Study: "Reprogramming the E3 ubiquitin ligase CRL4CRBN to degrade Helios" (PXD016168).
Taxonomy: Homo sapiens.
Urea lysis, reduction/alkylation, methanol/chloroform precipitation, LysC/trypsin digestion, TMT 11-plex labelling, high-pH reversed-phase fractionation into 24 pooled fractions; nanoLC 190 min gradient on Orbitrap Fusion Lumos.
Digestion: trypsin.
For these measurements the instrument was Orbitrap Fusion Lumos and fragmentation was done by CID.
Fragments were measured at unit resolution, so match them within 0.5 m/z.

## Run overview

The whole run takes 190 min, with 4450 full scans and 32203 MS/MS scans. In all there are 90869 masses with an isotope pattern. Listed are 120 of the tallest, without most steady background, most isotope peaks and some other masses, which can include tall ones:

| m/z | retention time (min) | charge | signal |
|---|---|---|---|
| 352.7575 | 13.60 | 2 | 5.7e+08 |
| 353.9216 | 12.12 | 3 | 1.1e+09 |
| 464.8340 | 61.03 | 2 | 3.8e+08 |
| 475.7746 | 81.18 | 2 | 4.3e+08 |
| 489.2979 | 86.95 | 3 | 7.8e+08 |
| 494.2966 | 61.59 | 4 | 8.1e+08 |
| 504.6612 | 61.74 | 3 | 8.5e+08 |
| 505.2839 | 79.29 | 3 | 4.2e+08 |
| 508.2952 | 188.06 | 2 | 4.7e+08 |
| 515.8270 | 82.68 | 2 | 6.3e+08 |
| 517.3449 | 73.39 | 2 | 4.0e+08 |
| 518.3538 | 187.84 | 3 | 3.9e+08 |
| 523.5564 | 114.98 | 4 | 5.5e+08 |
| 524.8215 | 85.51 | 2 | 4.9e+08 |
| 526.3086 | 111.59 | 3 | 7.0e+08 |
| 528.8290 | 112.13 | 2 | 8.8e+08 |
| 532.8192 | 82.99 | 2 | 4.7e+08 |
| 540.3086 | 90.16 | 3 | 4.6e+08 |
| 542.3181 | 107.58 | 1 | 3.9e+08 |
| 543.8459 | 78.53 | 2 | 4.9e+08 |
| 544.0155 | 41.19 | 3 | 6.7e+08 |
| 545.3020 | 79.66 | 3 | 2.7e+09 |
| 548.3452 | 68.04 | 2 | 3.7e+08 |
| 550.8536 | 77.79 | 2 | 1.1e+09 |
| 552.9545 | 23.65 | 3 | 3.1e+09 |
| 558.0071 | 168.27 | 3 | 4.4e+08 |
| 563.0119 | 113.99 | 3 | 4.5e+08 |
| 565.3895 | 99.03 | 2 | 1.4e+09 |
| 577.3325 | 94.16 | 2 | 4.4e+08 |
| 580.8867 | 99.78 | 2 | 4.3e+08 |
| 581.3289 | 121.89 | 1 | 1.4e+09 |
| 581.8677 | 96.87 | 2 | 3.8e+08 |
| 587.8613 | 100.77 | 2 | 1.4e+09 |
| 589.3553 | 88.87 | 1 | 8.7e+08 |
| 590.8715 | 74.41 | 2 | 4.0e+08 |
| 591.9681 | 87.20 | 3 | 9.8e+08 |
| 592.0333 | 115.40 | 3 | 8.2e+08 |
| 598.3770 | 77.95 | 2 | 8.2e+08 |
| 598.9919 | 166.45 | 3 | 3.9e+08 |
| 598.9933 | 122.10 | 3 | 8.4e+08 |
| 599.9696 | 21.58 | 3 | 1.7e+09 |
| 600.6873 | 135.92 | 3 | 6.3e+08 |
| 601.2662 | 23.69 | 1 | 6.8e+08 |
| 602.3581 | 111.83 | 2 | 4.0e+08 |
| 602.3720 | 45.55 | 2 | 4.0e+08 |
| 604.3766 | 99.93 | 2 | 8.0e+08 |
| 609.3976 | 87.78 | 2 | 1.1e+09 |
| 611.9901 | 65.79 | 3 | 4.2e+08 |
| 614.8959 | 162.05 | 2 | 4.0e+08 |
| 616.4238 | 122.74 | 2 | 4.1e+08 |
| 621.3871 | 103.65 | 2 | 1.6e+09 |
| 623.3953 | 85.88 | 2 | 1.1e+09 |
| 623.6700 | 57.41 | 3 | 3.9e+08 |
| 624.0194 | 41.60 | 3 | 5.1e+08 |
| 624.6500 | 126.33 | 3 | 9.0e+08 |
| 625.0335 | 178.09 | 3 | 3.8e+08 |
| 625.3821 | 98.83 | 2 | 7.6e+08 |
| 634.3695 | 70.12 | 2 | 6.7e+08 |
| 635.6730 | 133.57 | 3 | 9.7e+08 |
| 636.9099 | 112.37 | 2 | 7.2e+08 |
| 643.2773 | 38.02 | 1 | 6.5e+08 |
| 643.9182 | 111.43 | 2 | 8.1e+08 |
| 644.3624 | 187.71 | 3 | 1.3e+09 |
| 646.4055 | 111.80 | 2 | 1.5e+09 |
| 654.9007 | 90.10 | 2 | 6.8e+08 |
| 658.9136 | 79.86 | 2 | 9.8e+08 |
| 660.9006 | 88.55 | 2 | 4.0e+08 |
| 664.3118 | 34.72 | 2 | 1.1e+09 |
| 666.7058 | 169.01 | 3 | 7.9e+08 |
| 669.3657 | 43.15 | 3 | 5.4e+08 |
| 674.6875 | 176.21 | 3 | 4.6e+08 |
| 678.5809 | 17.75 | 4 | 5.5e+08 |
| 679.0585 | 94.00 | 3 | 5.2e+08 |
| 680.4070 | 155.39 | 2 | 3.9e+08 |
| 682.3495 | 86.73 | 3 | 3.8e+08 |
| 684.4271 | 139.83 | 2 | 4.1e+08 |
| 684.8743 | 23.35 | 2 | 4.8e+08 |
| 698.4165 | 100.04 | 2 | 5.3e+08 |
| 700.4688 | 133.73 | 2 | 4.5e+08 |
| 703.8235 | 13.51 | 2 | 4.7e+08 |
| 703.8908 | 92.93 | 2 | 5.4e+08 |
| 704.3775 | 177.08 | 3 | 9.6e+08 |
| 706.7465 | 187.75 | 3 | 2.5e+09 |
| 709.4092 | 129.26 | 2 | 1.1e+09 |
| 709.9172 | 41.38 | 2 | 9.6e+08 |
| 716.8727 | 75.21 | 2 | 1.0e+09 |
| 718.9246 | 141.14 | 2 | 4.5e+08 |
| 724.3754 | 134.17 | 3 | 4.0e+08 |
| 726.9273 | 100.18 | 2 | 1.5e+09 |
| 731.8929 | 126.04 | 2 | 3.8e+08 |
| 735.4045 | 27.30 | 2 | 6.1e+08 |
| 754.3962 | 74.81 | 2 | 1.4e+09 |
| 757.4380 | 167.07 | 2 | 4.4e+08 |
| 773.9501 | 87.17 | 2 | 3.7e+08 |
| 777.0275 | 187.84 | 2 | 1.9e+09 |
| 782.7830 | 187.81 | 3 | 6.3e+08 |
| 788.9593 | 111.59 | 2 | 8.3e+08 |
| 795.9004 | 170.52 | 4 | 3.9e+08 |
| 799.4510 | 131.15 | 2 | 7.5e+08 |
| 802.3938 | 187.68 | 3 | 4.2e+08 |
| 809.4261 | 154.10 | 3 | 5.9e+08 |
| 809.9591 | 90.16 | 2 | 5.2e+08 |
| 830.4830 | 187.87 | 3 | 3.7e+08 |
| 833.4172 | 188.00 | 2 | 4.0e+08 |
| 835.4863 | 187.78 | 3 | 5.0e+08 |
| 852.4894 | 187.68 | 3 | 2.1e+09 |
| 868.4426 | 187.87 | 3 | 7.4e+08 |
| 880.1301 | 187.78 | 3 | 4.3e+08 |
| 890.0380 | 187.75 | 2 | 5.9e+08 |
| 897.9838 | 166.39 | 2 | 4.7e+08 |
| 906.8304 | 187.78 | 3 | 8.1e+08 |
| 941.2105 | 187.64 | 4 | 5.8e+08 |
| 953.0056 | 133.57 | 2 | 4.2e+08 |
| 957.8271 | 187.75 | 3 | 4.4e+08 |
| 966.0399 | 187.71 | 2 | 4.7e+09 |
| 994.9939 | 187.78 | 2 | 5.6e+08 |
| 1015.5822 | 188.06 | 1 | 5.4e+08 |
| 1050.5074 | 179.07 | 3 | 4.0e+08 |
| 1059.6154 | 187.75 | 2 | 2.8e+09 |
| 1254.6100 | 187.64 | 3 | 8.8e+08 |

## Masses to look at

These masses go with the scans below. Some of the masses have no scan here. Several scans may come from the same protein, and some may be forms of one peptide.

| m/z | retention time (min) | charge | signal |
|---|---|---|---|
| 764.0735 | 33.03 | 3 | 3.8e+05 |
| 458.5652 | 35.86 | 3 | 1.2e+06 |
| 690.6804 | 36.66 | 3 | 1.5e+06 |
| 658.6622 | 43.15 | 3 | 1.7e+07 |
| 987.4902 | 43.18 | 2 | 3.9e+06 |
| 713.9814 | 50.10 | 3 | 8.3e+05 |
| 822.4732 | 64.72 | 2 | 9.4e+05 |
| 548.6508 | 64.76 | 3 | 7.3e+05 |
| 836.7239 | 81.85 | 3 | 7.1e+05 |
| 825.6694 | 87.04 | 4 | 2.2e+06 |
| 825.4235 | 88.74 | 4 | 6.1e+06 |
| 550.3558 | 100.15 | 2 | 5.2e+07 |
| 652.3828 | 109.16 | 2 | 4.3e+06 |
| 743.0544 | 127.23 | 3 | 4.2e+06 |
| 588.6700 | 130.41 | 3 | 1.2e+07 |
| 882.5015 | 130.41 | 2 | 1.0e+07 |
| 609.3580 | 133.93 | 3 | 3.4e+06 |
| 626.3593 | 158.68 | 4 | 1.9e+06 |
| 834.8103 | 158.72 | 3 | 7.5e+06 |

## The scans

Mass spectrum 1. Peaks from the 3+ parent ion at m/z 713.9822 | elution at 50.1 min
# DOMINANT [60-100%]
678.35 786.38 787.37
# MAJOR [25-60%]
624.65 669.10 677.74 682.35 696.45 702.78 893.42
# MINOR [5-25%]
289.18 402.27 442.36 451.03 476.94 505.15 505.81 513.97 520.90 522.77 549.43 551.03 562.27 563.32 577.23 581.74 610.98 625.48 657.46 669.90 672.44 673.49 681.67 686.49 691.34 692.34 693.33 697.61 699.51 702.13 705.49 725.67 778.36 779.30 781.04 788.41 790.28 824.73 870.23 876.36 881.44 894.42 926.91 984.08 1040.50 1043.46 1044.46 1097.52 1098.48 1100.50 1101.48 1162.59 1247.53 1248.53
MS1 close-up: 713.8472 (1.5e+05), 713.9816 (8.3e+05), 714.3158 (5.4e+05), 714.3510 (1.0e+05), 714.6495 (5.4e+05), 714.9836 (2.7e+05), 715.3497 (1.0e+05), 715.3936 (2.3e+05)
Fragment annotation: 289.18 -> y2 +NR, 402.27 -> y3 +L, 562.27 -> y4 +C[Carbamidomethyl], 691.34 -> y5 +E, 778.36 -> y6 +S, 893.42 -> y7 +D, 1040.50 -> y8 +F, 520.90 -> y8 2+, 1097.52 -> y9 +G, 549.43 -> y9 2+, 677.74 -> y11 2+ +PC[Carbamidomethyl], 672.44 -> b4, 786.38 -> b5 +N, 1043.46 -> b7 +PC[Carbamidomethyl], 1100.50 -> b8 +G, 551.03 -> b8 2+, 1247.53 -> b9 +F, 624.65 -> b9 2+, 681.67 -> b10 2+ +D, 876.36 -> y7-NH3, 781.04 -> b12-H2O 2+, 725.67 -> b11 2+ or y12-H2O 2+, 563.32 -> y4 isotope, 894.42 -> y7 isotope, 1044.46 -> b7 isotope
Top candidate: [TMT6plex]-PTDENPC[Carbamidomethyl]GFDSEC[Carbamidomethyl]LNR
How sure: 0.99
Alternative assignments: none
Source protein: Histone-lysine N-methyltransferase NSD2 (NSD2, O96028)

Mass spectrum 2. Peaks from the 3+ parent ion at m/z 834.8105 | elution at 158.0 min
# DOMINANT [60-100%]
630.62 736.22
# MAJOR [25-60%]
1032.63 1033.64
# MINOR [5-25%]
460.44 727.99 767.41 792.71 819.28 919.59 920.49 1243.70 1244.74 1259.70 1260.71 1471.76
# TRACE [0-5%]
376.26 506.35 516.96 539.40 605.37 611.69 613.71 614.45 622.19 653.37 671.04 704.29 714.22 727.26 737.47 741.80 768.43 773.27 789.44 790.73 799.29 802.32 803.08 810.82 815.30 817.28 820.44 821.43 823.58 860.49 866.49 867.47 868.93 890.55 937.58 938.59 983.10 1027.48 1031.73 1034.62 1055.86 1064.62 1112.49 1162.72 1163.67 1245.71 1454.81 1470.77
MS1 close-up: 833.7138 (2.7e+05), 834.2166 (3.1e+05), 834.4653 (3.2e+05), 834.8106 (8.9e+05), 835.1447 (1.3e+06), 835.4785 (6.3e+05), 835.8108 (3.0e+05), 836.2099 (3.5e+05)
Fragment annotation: 376.26 -> y1 +K[TMT6plex], 767.41 -> y4 +NNY, 866.49 -> y5 +V, 1162.72 -> y8 +PQA, 1259.70 -> y9 +P, 630.62 -> y9 2+, 1470.77 -> y11 +PN, 736.22 -> y11 2+, 792.71 -> y12 2+ +L, 506.35 -> b2 +[TMT6plex]-YI, 605.37 -> b3 +V, 919.59 -> b6 +SQV, 1032.63 -> b7 +L, 1243.70 -> b9 +PN, 671.04 -> b10 2+ +P, 768.43 -> y4 isotope, 867.47 -> y5 isotope, 1033.64 -> b7 isotope, 1163.67 -> y8 isotope
Top candidate: [TMT6plex]-YIVSQVLPNPPQAVNNYK[TMT6plex]
How sure: 0.99
Alternative assignments: none
Source protein: Spindle and kinetochore-associated protein 3 (SKA3, Q8IX90)

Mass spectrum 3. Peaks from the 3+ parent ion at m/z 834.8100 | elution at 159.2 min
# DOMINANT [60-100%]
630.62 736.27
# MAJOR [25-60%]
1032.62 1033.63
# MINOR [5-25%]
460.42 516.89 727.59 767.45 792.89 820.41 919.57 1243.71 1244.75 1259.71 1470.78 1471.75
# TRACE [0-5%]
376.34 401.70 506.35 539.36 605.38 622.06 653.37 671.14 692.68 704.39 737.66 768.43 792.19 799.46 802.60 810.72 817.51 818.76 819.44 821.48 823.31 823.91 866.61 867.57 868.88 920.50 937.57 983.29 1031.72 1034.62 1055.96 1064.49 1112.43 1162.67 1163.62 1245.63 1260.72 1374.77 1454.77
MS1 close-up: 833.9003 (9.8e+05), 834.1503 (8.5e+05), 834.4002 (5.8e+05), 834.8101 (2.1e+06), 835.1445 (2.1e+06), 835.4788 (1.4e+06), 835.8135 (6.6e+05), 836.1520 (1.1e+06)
Same precursor as scan 2. Recurring here: that scan's y4, y5, y8, y9, y9 2+, y11, y11 2+ and y12 2+.
Fragment annotation: 376.34 -> y1 +K[TMT6plex], 767.45 -> y4 +NNY, 866.61 -> y5 +V, 1162.67 -> y8 +PQA, 1259.71 -> y9 +P, 630.62 -> y9 2+, 1470.78 -> y11 +PN, 736.27 -> y11 2+, 792.89 -> y12 2+ +L, 506.35 -> b2 +[TMT6plex]-YI, 605.38 -> b3 +V, 820.41 -> b5 +SQ, 919.57 -> b6 +V, 1032.62 -> b7 +L, 1243.71 -> b9 +PN, 671.14 -> b10 2+ +P, 819.44 -> b13 2+ +PQA, 727.59 -> y11-NH3 2+, 460.42 -> b6 2+ or y6-H2O 2+, 768.43 -> y4 isotope, 821.48 -> b5 isotope, 867.57 -> y5 isotope, 1033.63 -> b7 isotope, 1260.72 -> y9 isotope
Top candidate: [TMT6plex]-YIVSQVLPNPPQAVNNYK[TMT6plex]
How sure: 0.99
Alternative assignments: none
Source protein: Spindle and kinetochore-associated protein 3 (SKA3, Q8IX90)

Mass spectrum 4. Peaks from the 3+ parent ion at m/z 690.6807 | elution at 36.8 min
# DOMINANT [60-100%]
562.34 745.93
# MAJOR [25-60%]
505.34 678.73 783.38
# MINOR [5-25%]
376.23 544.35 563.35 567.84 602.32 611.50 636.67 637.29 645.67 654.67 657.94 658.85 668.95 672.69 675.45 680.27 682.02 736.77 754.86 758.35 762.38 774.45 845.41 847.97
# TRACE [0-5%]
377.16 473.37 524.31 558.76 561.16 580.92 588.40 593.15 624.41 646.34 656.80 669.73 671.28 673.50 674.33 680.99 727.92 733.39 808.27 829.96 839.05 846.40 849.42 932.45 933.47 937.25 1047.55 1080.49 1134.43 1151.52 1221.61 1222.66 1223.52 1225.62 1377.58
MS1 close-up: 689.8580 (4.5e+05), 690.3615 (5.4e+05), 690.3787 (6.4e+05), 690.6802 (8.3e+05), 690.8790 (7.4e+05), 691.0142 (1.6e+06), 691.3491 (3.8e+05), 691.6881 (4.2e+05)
Fragment annotation: 376.23 -> y1 +K[TMT6plex], 505.34 -> y2 +E, 562.34 -> y3 +G, 675.45 -> y4 +L, 762.38 -> y5 +S, 849.42 -> y6 +S, 1225.62 -> y10, 656.80 -> y11 2+ +S, 588.40 -> b3 +[TMT6plex]-DDQ, 758.35 -> b5 +GL, 845.41 -> b6 +S, 932.45 -> b7 +S, 1047.55 -> b8 +D, 524.31 -> b8 2+, 1134.43 -> b9 +S, 567.84 -> b9 2+, 1221.61 -> b10 +S, 754.86 -> b13 2+ +SSL, 783.38 -> b14 2+ +G, 847.97 -> b15 2+ +E, 544.35 -> y3-H2O, 558.76 -> b9-H2O 2+, 602.32 -> b10-H2O 2+, 1377.58 -> b12-H2O, 745.93 -> b13-H2O 2+, 377.16 -> y1 isotope, 563.35 -> y3 isotope, 846.40 -> b6 isotope
Top candidate: [TMT6plex]-DDQGLSSDSSSSLGEK[TMT6plex]
How sure: 0.99
Alternative assignments: none
Source protein: Intron Large complex component GCFC2 (GCFC2, P16383)

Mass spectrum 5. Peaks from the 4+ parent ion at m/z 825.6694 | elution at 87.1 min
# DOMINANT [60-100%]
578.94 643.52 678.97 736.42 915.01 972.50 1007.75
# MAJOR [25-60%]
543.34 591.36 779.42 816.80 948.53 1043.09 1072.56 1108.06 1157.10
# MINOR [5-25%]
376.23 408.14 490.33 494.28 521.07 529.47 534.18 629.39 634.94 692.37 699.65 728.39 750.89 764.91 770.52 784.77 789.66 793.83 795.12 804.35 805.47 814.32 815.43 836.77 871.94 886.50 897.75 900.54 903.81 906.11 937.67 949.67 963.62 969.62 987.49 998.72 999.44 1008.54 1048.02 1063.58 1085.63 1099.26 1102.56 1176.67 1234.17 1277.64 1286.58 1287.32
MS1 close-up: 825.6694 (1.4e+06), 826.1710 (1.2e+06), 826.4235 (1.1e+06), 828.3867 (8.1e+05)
Fragment annotation: 376.23 -> y1 +K[TMT6plex], 490.33 -> y2 +N, 591.36 -> y3 +T, 728.39 -> y4 +H, 815.43 -> y5 +S, 408.14 -> y5 2+, 886.50 -> y6 +A, 987.49 -> y7 +T, 494.28 -> y7 2+, 1102.56 -> y8 +D, 750.89 -> y12 2+, 779.42 -> y13 2+ +G, 836.77 -> y14 2+ +D, 915.01 -> y16 2+ +GV, 972.50 -> y17 2+ +N[Deamidated], 1072.56 -> y19 2+ +EA, 1108.06 -> y20 2+ +A, 1176.67 -> y21 2+ +H, 784.77 -> y21 3+, 692.37 -> b4, 948.53 -> b6 +QQ, 1085.63 -> b7 +H, 543.34 -> b7 2+, 578.94 -> b8 2+ +A, 643.52 -> b9 2+ +E, 678.97 -> b10 2+ +A, 736.42 -> b11 2+ +N[Deamidated], 764.91 -> b12 2+ +G, 814.32 -> b13 2+ +V, 871.94 -> b14 2+ +D, 900.54 -> b15 2+ +G, 1043.09 -> b18 2+ +VDA, 1157.10 -> b20 2+ +LD, 903.81 -> b24 3+, 969.62 -> y7-H2O, 770.52 -> y13-H2O 2+, 906.11 -> y16-H2O 2+, 963.62 -> y17-H2O 2+, 1063.58 -> y19-H2O 2+, 1234.17 -> b22-H2O 2+, 1277.64 -> b23-H2O 2+, 1007.75 -> b17 2+ or y18 2+, 1286.58 -> y10 or b23 2+, 949.67 -> b6 isotope
Top candidate: [TMT6plex]-YSVLQQHAEAN[Deamidated]GVDGVDALDTASHTNK[TMT6plex]
How sure: 0.98
Alternative assignments: none
Source protein: Sortilin (SORT1, Q99523)

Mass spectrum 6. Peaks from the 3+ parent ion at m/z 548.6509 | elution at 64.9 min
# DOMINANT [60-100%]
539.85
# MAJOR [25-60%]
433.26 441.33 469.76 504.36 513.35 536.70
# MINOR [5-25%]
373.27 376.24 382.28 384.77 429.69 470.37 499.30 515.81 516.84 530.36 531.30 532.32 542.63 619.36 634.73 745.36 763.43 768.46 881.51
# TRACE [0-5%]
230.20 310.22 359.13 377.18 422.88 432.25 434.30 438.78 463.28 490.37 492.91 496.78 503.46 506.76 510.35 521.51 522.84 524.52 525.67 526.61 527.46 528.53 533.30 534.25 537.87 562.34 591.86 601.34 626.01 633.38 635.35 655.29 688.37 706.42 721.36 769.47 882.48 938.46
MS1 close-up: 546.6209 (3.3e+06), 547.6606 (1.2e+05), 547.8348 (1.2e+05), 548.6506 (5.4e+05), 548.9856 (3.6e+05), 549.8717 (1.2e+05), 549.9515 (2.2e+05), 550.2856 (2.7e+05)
Fragment annotation: 376.24 -> y1 +K[TMT6plex], 433.26 -> y2 +G, 619.36 -> y4 +AN[Deamidated], 706.42 -> y5 +S, 763.43 -> y6 +G, 382.28 -> y6 2+, 438.78 -> y7 2+ +L, 655.29 -> b4, 768.46 -> b5 +I, 881.51 -> b6 +L, 441.33 -> b6 2+, 938.46 -> b7 +G, 469.76 -> b7 2+, 513.35 -> b8 2+ +S, 530.36 -> y3-H2O, 601.34 -> y4-H2O, 688.37 -> y5-H2O, 745.36 -> y6-H2O, 373.27 -> y6-H2O 2+, 504.36 -> b8-H2O 2+, 539.85 -> b9-H2O 2+, 634.73 -> b11 2+ or y11-H2O 2+, 542.63 -> p-H2O 3+, 377.18 -> y1 isotope, 434.30 -> y2 isotope, 769.47 -> b5 isotope, 882.48 -> b6 isotope
Top candidate: [TMT6plex]-QAPEILGSAN[Deamidated]GK[TMT6plex]
How sure: 0.98
Alternative assignments: none
Source protein: Histone-lysine N-methyltransferase NSD2 (NSD2, O96028)

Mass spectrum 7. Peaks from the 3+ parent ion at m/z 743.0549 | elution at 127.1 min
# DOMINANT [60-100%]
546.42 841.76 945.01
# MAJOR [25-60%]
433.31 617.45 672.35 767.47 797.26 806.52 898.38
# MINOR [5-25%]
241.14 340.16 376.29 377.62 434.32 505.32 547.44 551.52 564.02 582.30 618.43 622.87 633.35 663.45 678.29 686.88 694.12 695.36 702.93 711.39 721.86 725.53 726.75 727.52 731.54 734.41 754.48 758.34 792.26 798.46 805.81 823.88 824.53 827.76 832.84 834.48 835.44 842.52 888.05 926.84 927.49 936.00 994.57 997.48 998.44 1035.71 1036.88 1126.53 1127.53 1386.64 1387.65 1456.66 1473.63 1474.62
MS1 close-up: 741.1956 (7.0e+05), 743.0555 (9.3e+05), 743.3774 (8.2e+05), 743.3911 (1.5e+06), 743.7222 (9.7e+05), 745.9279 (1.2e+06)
Fragment annotation: 376.29 -> y1 +K[TMT6plex], 433.31 -> y2 +G, 546.42 -> y3 +I, 617.45 -> y4 +A, 754.48 -> y5 +H, 377.62 -> y5 2+, 551.52 -> y8 2+ +MES, 834.48 -> b5, 997.48 -> b6 +Y, 1126.53 -> b7 +E, 564.02 -> b7 2+, 1386.64 -> b9 +ME, 694.12 -> b9 2+, 1473.63 -> b10 +S, 805.81 -> b11 2+ +H, 841.76 -> b12 2+ +A, 898.38 -> b13 2+ +I, 824.53 -> y6-NH3, 1456.66 -> b10-NH3, 434.32 -> y2 isotope, 547.44 -> y3 isotope, 618.43 -> y4 isotope
Top candidate: [TMT6plex]-QETFVYEMESHAIGK[TMT6plex]
How sure: 0.99
Alternative assignments: none
Source protein: snRNA-activating protein complex subunit 3 (SNAPC3, Q92966)

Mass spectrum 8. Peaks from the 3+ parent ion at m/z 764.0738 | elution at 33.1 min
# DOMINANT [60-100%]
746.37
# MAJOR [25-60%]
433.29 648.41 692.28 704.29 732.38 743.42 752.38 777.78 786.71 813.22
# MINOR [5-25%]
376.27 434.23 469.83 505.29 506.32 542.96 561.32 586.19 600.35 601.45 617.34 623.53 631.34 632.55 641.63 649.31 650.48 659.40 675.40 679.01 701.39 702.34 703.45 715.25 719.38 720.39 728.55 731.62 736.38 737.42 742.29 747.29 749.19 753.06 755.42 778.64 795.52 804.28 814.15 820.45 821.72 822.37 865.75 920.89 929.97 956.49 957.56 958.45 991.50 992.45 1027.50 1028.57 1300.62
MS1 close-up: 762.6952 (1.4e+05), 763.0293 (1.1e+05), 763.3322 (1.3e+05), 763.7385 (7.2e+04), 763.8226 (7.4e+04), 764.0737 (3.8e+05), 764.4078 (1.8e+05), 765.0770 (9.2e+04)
Fragment annotation: 376.27 -> y1 +K[TMT6plex], 433.29 -> y2 +G, 561.32 -> y3 +Q, 648.41 -> y4 +S, 719.38 -> y5 +A, 820.45 -> y6 +T, 991.50 -> y8 +GN, 632.55 -> y11 2+ +GSQ, 795.52 -> y15 2+, 600.35 -> b4, 701.39 -> b5 +T, 956.49 -> b8 +PSA, 1027.50 -> b9 +A, 542.96 -> b10 2+ +G, 586.19 -> b11 2+ +S, 679.01 -> b13 2+ +QG, 786.71 -> b15 2+ +NT, 822.37 -> b16 2+ +A, 865.75 -> b17 2+ +S, 631.34 -> y4-NH3, 813.22 -> b16-H2O 2+, 434.23 -> y2 isotope, 649.31 -> y4 isotope
Top candidate: [TMT6plex]-GALETPSAAGSQGNTASQGK[TMT6plex]
How sure: 0.99
Alternative assignments: none
Source protein: PALM2-AKAP2 fusion protein (PALM2AKAP2, Q9Y2D5)

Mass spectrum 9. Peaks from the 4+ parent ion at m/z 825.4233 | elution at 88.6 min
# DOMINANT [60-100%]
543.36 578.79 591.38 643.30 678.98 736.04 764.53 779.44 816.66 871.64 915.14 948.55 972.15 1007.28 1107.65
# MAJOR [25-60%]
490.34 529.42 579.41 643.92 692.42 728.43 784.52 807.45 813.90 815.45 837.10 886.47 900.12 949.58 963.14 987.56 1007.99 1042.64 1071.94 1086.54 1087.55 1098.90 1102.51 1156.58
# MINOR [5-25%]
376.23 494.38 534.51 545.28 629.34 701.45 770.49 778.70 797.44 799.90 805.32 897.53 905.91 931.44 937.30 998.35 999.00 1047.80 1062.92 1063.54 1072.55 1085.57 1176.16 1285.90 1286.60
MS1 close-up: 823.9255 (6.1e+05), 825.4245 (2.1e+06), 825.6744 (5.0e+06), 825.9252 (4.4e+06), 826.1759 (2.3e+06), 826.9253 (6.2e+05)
Compared with scan 5, this peptide measures about 0.98 Da lighter. Recurring here: that scan's y7 2+, y8, y13 2+, y14 2+, y16 2+, y17 2+, y20 2+ and y21 3+.
Fragment annotation: 376.23 -> y1 +K[TMT6plex], 490.34 -> y2 +N, 591.38 -> y3 +T, 728.43 -> y4 +H, 815.45 -> y5 +S, 886.47 -> y6 +A, 987.56 -> y7 +T, 494.38 -> y7 2+, 1102.51 -> y8 +D, 701.45 -> y11 2+ +DAL, 779.44 -> y13 2+ +GV, 837.10 -> y14 2+ +D, 915.14 -> y16 2+ +GV, 972.15 -> y17 2+ +N, 1007.99 -> y18 2+ +A, 1071.94 -> y19 2+ +E, 1107.65 -> y20 2+ +A, 1176.16 -> y21 2+ +H, 784.52 -> y21 3+, 579.41 -> b3 +[TMT6plex]-YSV, 692.42 -> b4 +L, 948.55 -> b6 +QQ, 1085.57 -> b7 +H, 543.36 -> b7 2+, 578.79 -> b8 2+ +A, 643.30 -> b9 2+ +E, 678.98 -> b10 2+ +A, 736.04 -> b11 2+ +N, 764.53 -> b12 2+ +G, 813.90 -> b13 2+ +V, 871.64 -> b14 2+ +D, 900.12 -> b15 2+ +G, 1042.64 -> b18 2+ +VDA, 937.30 -> b25 3+, 797.44 -> y5-H2O, 770.49 -> y13-H2O 2+, 963.14 -> y17-H2O 2+, 1156.58 -> b20 2+ or b8, 1286.60 -> y10 or b23 2+
Top candidate: [TMT6plex]-YSVLQQHAEANGVDGVDALDTASHTNK[TMT6plex]
How sure: 0.99
Alternative assignments: none
Source protein: Sortilin (SORT1, Q99523)

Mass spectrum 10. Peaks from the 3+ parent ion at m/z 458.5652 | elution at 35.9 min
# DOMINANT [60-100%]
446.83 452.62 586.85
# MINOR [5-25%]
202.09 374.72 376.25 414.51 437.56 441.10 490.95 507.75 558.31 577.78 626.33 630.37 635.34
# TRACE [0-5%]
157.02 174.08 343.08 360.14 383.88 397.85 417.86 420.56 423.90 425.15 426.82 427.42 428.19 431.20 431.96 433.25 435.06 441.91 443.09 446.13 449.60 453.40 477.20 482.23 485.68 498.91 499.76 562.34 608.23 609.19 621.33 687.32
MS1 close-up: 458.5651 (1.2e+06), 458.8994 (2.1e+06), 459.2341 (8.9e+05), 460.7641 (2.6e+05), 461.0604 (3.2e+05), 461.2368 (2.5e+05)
Fragment annotation: 376.25 -> y1 +K[TMT6plex], 562.34 -> y2 +W, 374.72 -> y3 2+ +W, 507.75 -> y5 2+ +EH, 558.31 -> y6 2+ +T, 586.85 -> y7 2+ +G, 630.37 -> y8 2+ +S, 202.09 -> b2 +NS, 626.33 -> b6, 499.76 -> b8 2+ +WW, 577.78 -> y7-H2O 2+, 608.23 -> b6-H2O, 174.08 -> a2, 452.62 -> p-H2O 3+
Top candidate: NSGTEHWWK[TMT6plex]
How sure: 0.99
Alternative assignments: none
Source protein: Importin-9 (IPO9, Q96P70)

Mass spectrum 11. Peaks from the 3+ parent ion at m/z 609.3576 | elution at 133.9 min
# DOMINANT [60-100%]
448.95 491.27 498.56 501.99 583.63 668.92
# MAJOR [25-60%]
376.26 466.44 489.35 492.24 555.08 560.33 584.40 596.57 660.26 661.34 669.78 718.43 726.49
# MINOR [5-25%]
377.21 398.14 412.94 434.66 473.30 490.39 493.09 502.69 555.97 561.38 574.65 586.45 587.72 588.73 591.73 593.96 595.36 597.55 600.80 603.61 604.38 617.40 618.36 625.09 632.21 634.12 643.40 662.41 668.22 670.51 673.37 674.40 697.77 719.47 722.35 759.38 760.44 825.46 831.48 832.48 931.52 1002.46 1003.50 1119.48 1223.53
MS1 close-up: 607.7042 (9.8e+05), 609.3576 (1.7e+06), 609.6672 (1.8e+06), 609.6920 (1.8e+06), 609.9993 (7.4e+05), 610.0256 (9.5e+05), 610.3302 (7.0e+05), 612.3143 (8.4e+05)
Fragment annotation: 376.26 -> y1 +K[TMT6plex], 489.35 -> y2 +L, 560.33 -> y3 +A, 617.40 -> y4 +G, 718.43 -> y5 +T, 831.48 -> y6 +I, 583.63 -> y9 2+ +VHV, 660.26 -> b3 +[TMT6plex]-WED, 759.38 -> b4 +V, 448.95 -> b5 2+ +H, 498.56 -> b6 2+ +V, 555.08 -> b7 2+ +I, 634.12 -> b9 2+ +TG, 625.09 -> b9-H2O 2+, 603.61 -> p-H2O 3+, 377.21 -> y1 isotope, 490.39 -> y2 isotope, 561.38 -> y3 isotope, 719.47 -> y5 isotope
Top candidate: [TMT6plex]-WEDVHVITGALK[TMT6plex]
How sure: 0.99
Alternative assignments: none
Source protein: Rho GTPase-activating protein 27 (ARHGAP27, Q6ZUM4)

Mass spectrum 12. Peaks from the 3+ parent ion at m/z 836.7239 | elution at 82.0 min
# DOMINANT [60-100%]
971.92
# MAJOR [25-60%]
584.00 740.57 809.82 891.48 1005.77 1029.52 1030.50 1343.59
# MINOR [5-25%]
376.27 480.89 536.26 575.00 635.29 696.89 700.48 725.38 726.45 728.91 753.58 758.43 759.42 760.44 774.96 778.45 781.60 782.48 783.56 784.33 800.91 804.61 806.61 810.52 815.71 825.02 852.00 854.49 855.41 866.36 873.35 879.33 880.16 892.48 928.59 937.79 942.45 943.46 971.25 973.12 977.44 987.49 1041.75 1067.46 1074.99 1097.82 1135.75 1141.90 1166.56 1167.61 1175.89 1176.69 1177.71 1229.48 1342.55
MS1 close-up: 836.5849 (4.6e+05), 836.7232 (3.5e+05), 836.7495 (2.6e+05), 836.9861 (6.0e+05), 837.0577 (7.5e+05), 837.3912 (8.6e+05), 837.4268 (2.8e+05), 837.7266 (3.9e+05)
Fragment annotation: 376.27 -> y1 +K[TMT6plex], 536.26 -> y2 +C[Carbamidomethyl], 635.29 -> y3 +V, 782.48 -> y4 +F, 942.45 -> y5 +C[Carbamidomethyl], 1029.52 -> y6 +S, 1166.56 -> y7 +H, 584.00 -> y7 2+, 725.38 -> b4, 1229.48 -> b9, 1342.55 -> b10 +I, 740.57 -> b11 2+ +H, 774.96 -> b12-H2O 2+, 943.46 -> y5 isotope, 1030.50 -> y6 isotope
Top candidate: [TMT6plex]-FTC[Carbamidomethyl]SEC[Carbamidomethyl]ASGIHSC[Carbamidomethyl]FVC[Carbamidomethyl]K[TMT6plex]
How sure: 0.99
Alternative assignments: none
Source protein: Histone-lysine N-methyltransferase NSD2 (NSD2, O96028)

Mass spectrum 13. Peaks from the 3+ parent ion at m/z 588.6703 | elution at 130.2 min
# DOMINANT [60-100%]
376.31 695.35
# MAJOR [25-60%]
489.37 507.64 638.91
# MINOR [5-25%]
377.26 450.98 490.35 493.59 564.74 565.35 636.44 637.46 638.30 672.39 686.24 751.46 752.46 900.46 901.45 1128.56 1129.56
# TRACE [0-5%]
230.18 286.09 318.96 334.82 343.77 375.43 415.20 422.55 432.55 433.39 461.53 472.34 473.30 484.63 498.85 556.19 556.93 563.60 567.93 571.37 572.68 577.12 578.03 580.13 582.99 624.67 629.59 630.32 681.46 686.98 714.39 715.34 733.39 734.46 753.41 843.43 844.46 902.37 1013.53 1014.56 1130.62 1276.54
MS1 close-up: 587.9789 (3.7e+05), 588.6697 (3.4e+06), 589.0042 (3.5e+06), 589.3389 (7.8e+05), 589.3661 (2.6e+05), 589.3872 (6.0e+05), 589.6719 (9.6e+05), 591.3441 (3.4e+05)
Fragment annotation: 376.31 -> y1 +K[TMT6plex], 489.37 -> y2 +I, 636.44 -> y3 +F, 318.96 -> y3 2+, 751.46 -> y4 +D, 714.39 -> b4, 843.43 -> b5 +E, 900.46 -> b6 +G, 450.98 -> b6 2+, 1013.53 -> b7 +I, 507.64 -> b7 2+, 1128.56 -> b8 +D, 564.74 -> b8 2+, 638.30 -> b9 2+ +F, 695.35 -> b10 2+ +I, 377.26 -> y1 isotope, 490.35 -> y2 isotope
Top candidate: [TMT6plex]-LENQEGIDFIK[TMT6plex]
How sure: 0.99
Alternative assignments: none
Source protein: Spindle and kinetochore-associated protein 3 (SKA3, Q8IX90)

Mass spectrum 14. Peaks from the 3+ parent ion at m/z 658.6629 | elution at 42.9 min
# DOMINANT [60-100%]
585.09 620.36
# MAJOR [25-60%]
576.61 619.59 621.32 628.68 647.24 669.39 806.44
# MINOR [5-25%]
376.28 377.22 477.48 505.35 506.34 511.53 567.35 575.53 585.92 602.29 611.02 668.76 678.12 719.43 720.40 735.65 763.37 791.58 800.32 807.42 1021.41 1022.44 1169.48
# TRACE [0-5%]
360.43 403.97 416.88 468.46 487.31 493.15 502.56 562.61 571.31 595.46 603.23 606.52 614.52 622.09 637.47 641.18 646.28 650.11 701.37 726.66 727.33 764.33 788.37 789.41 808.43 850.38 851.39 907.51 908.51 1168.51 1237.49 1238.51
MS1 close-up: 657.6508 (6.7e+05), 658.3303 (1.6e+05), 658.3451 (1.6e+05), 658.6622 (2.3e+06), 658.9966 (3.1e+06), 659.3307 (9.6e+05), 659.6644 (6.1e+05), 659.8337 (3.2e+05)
Fragment annotation: 376.28 -> y1 +K[TMT6plex], 505.35 -> y2 +E, 620.36 -> y3 +D, 719.43 -> y4 +V, 806.44 -> y5 +S, 606.52 -> y9 2+, 763.37 -> b5, 850.38 -> b6 +S, 907.51 -> b7 +G, 1021.41 -> b8 +N, 511.53 -> b8 2+, 1168.51 -> b9 +F, 585.09 -> b9 2+, 628.68 -> b10 2+ +S, 678.12 -> b11 2+ +V, 800.32 -> b13 2+ +DE, 487.31 -> y2-H2O, 602.29 -> y3-H2O, 701.37 -> y4-H2O, 1238.51 -> b10-NH3, 619.59 -> b10-H2O 2+, 668.76 -> b11-H2O 2+, 377.22 -> y1 isotope, 506.34 -> y2 isotope, 603.23 -> y3-H2O isotope, 621.32 -> y3 isotope, 720.40 -> y4 isotope, 764.33 -> b5 isotope
Top candidate: [TMT6plex]-DETSTSGNFSVDEK[TMT6plex]
How sure: 0.99
Alternative assignments: none
Source protein: Intron Large complex component GCFC2 (GCFC2, P16383)

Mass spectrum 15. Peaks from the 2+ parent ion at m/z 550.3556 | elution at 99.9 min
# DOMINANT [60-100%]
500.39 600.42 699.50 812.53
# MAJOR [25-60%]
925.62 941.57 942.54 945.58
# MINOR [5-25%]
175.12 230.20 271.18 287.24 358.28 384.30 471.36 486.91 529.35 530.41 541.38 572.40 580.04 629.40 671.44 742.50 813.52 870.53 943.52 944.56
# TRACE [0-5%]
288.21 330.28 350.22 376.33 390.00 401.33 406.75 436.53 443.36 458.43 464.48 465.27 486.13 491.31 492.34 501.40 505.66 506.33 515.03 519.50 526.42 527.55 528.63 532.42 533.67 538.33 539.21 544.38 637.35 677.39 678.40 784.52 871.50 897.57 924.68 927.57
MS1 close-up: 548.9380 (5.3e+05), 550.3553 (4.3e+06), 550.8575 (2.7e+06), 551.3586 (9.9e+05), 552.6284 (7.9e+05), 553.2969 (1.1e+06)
Fragment annotation: 175.12 -> y1 +R, 288.21 -> y2 +I, 401.33 -> y3 +L, 500.39 -> y4 +V, 629.40 -> y5 +E, 742.50 -> y6 +I, 813.52 -> y7 +A, 287.24 -> b1 +[TMT6plex]-G, 358.28 -> b2 +A, 471.36 -> b3 +I, 600.42 -> b4 +E, 699.50 -> b5 +V, 812.53 -> b6 +L, 925.62 -> b7 +I, 271.18 -> y2-NH3, 384.30 -> y3-NH3, 330.28 -> a2, 443.36 -> a3, 572.40 -> a4, 671.44 -> a5, 784.52 -> a6, 541.38 -> p-H2O 2+, 501.40 -> y4 isotope
Top candidate: [TMT6plex]-GAIEVLIR
How sure: 0.99
Alternative assignments: none
Source protein: RNA-binding protein 25 (RBM25, P49756)

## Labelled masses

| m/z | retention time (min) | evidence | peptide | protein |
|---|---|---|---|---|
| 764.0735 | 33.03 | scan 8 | [TMT6plex]-GALETPSAAGSQGNTASQGK[TMT6plex] | PALM2AKAP2 |
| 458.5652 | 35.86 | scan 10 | NSGTEHWWK[TMT6plex] | IPO9 |
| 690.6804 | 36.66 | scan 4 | [TMT6plex]-DDQGLSSDSSSSLGEK[TMT6plex] | GCFC2 |
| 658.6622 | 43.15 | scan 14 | [TMT6plex]-DETSTSGNFSVDEK[TMT6plex] | GCFC2 |
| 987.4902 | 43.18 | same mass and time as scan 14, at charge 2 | [TMT6plex]-DETSTSGNFSVDEK[TMT6plex] | GCFC2 |
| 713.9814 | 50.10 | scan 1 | [TMT6plex]-PTDENPC[Carbamidomethyl]GFDSEC[Carbamidomethyl]LNR | NSD2 |
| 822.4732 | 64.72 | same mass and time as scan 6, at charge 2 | [TMT6plex]-QAPEILGSAN[Deamidated]GK[TMT6plex] | NSD2 |
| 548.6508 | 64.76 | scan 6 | [TMT6plex]-QAPEILGSAN[Deamidated]GK[TMT6plex] | NSD2 |
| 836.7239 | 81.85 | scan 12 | [TMT6plex]-FTC[Carbamidomethyl]SEC[Carbamidomethyl]ASGIHSC[Carbamidomethyl]FVC[Carbamidomethyl]K[TMT6plex] | NSD2 |
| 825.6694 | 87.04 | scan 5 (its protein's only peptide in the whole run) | [TMT6plex]-YSVLQQHAEAN[Deamidated]GVDGVDALDTASHTNK[TMT6plex] | SORT1 (rests on one peptide) |
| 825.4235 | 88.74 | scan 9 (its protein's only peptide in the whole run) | [TMT6plex]-YSVLQQHAEANGVDGVDALDTASHTNK[TMT6plex] | SORT1 (rests on one peptide) |
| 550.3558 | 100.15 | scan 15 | [TMT6plex]-GAIEVLIR | RBM25 |
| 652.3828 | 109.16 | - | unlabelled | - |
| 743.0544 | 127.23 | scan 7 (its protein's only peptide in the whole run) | [TMT6plex]-QETFVYEMESHAIGK[TMT6plex] | SNAPC3 (rests on one peptide) |
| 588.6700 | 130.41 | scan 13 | [TMT6plex]-LENQEGIDFIK[TMT6plex] | SKA3 |
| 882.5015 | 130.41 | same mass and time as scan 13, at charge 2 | [TMT6plex]-LENQEGIDFIK[TMT6plex] | SKA3 |
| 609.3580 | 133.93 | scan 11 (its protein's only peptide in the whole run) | [TMT6plex]-WEDVHVITGALK[TMT6plex] | ARHGAP27 (rests on one peptide) |
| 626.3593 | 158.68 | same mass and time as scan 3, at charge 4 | [TMT6plex]-YIVSQVLPNPPQAVNNYK[TMT6plex] | SKA3 |
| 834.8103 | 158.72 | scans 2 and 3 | [TMT6plex]-YIVSQVLPNPPQAVNNYK[TMT6plex] | SKA3 |

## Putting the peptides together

- Scans 1, 6 and 12: 3 peptides of Histone-lysine N-methyltransferase NSD2 (NSD2, O96028). These scans cover residues 23-34, 705-721 and 1020-1035 of its 1365 residues.
- Scans 2, 3 and 13: 2 peptides of Spindle and kinetochore-associated protein 3 (SKA3, Q8IX90). These scans cover residues 67-77 and 166-183 of its 412 residues.
- Scans 4 and 14: 2 peptides of Intron Large complex component GCFC2 (GCFC2, P16383). These scans cover residues 111-126 and 384-397 of its 781 residues.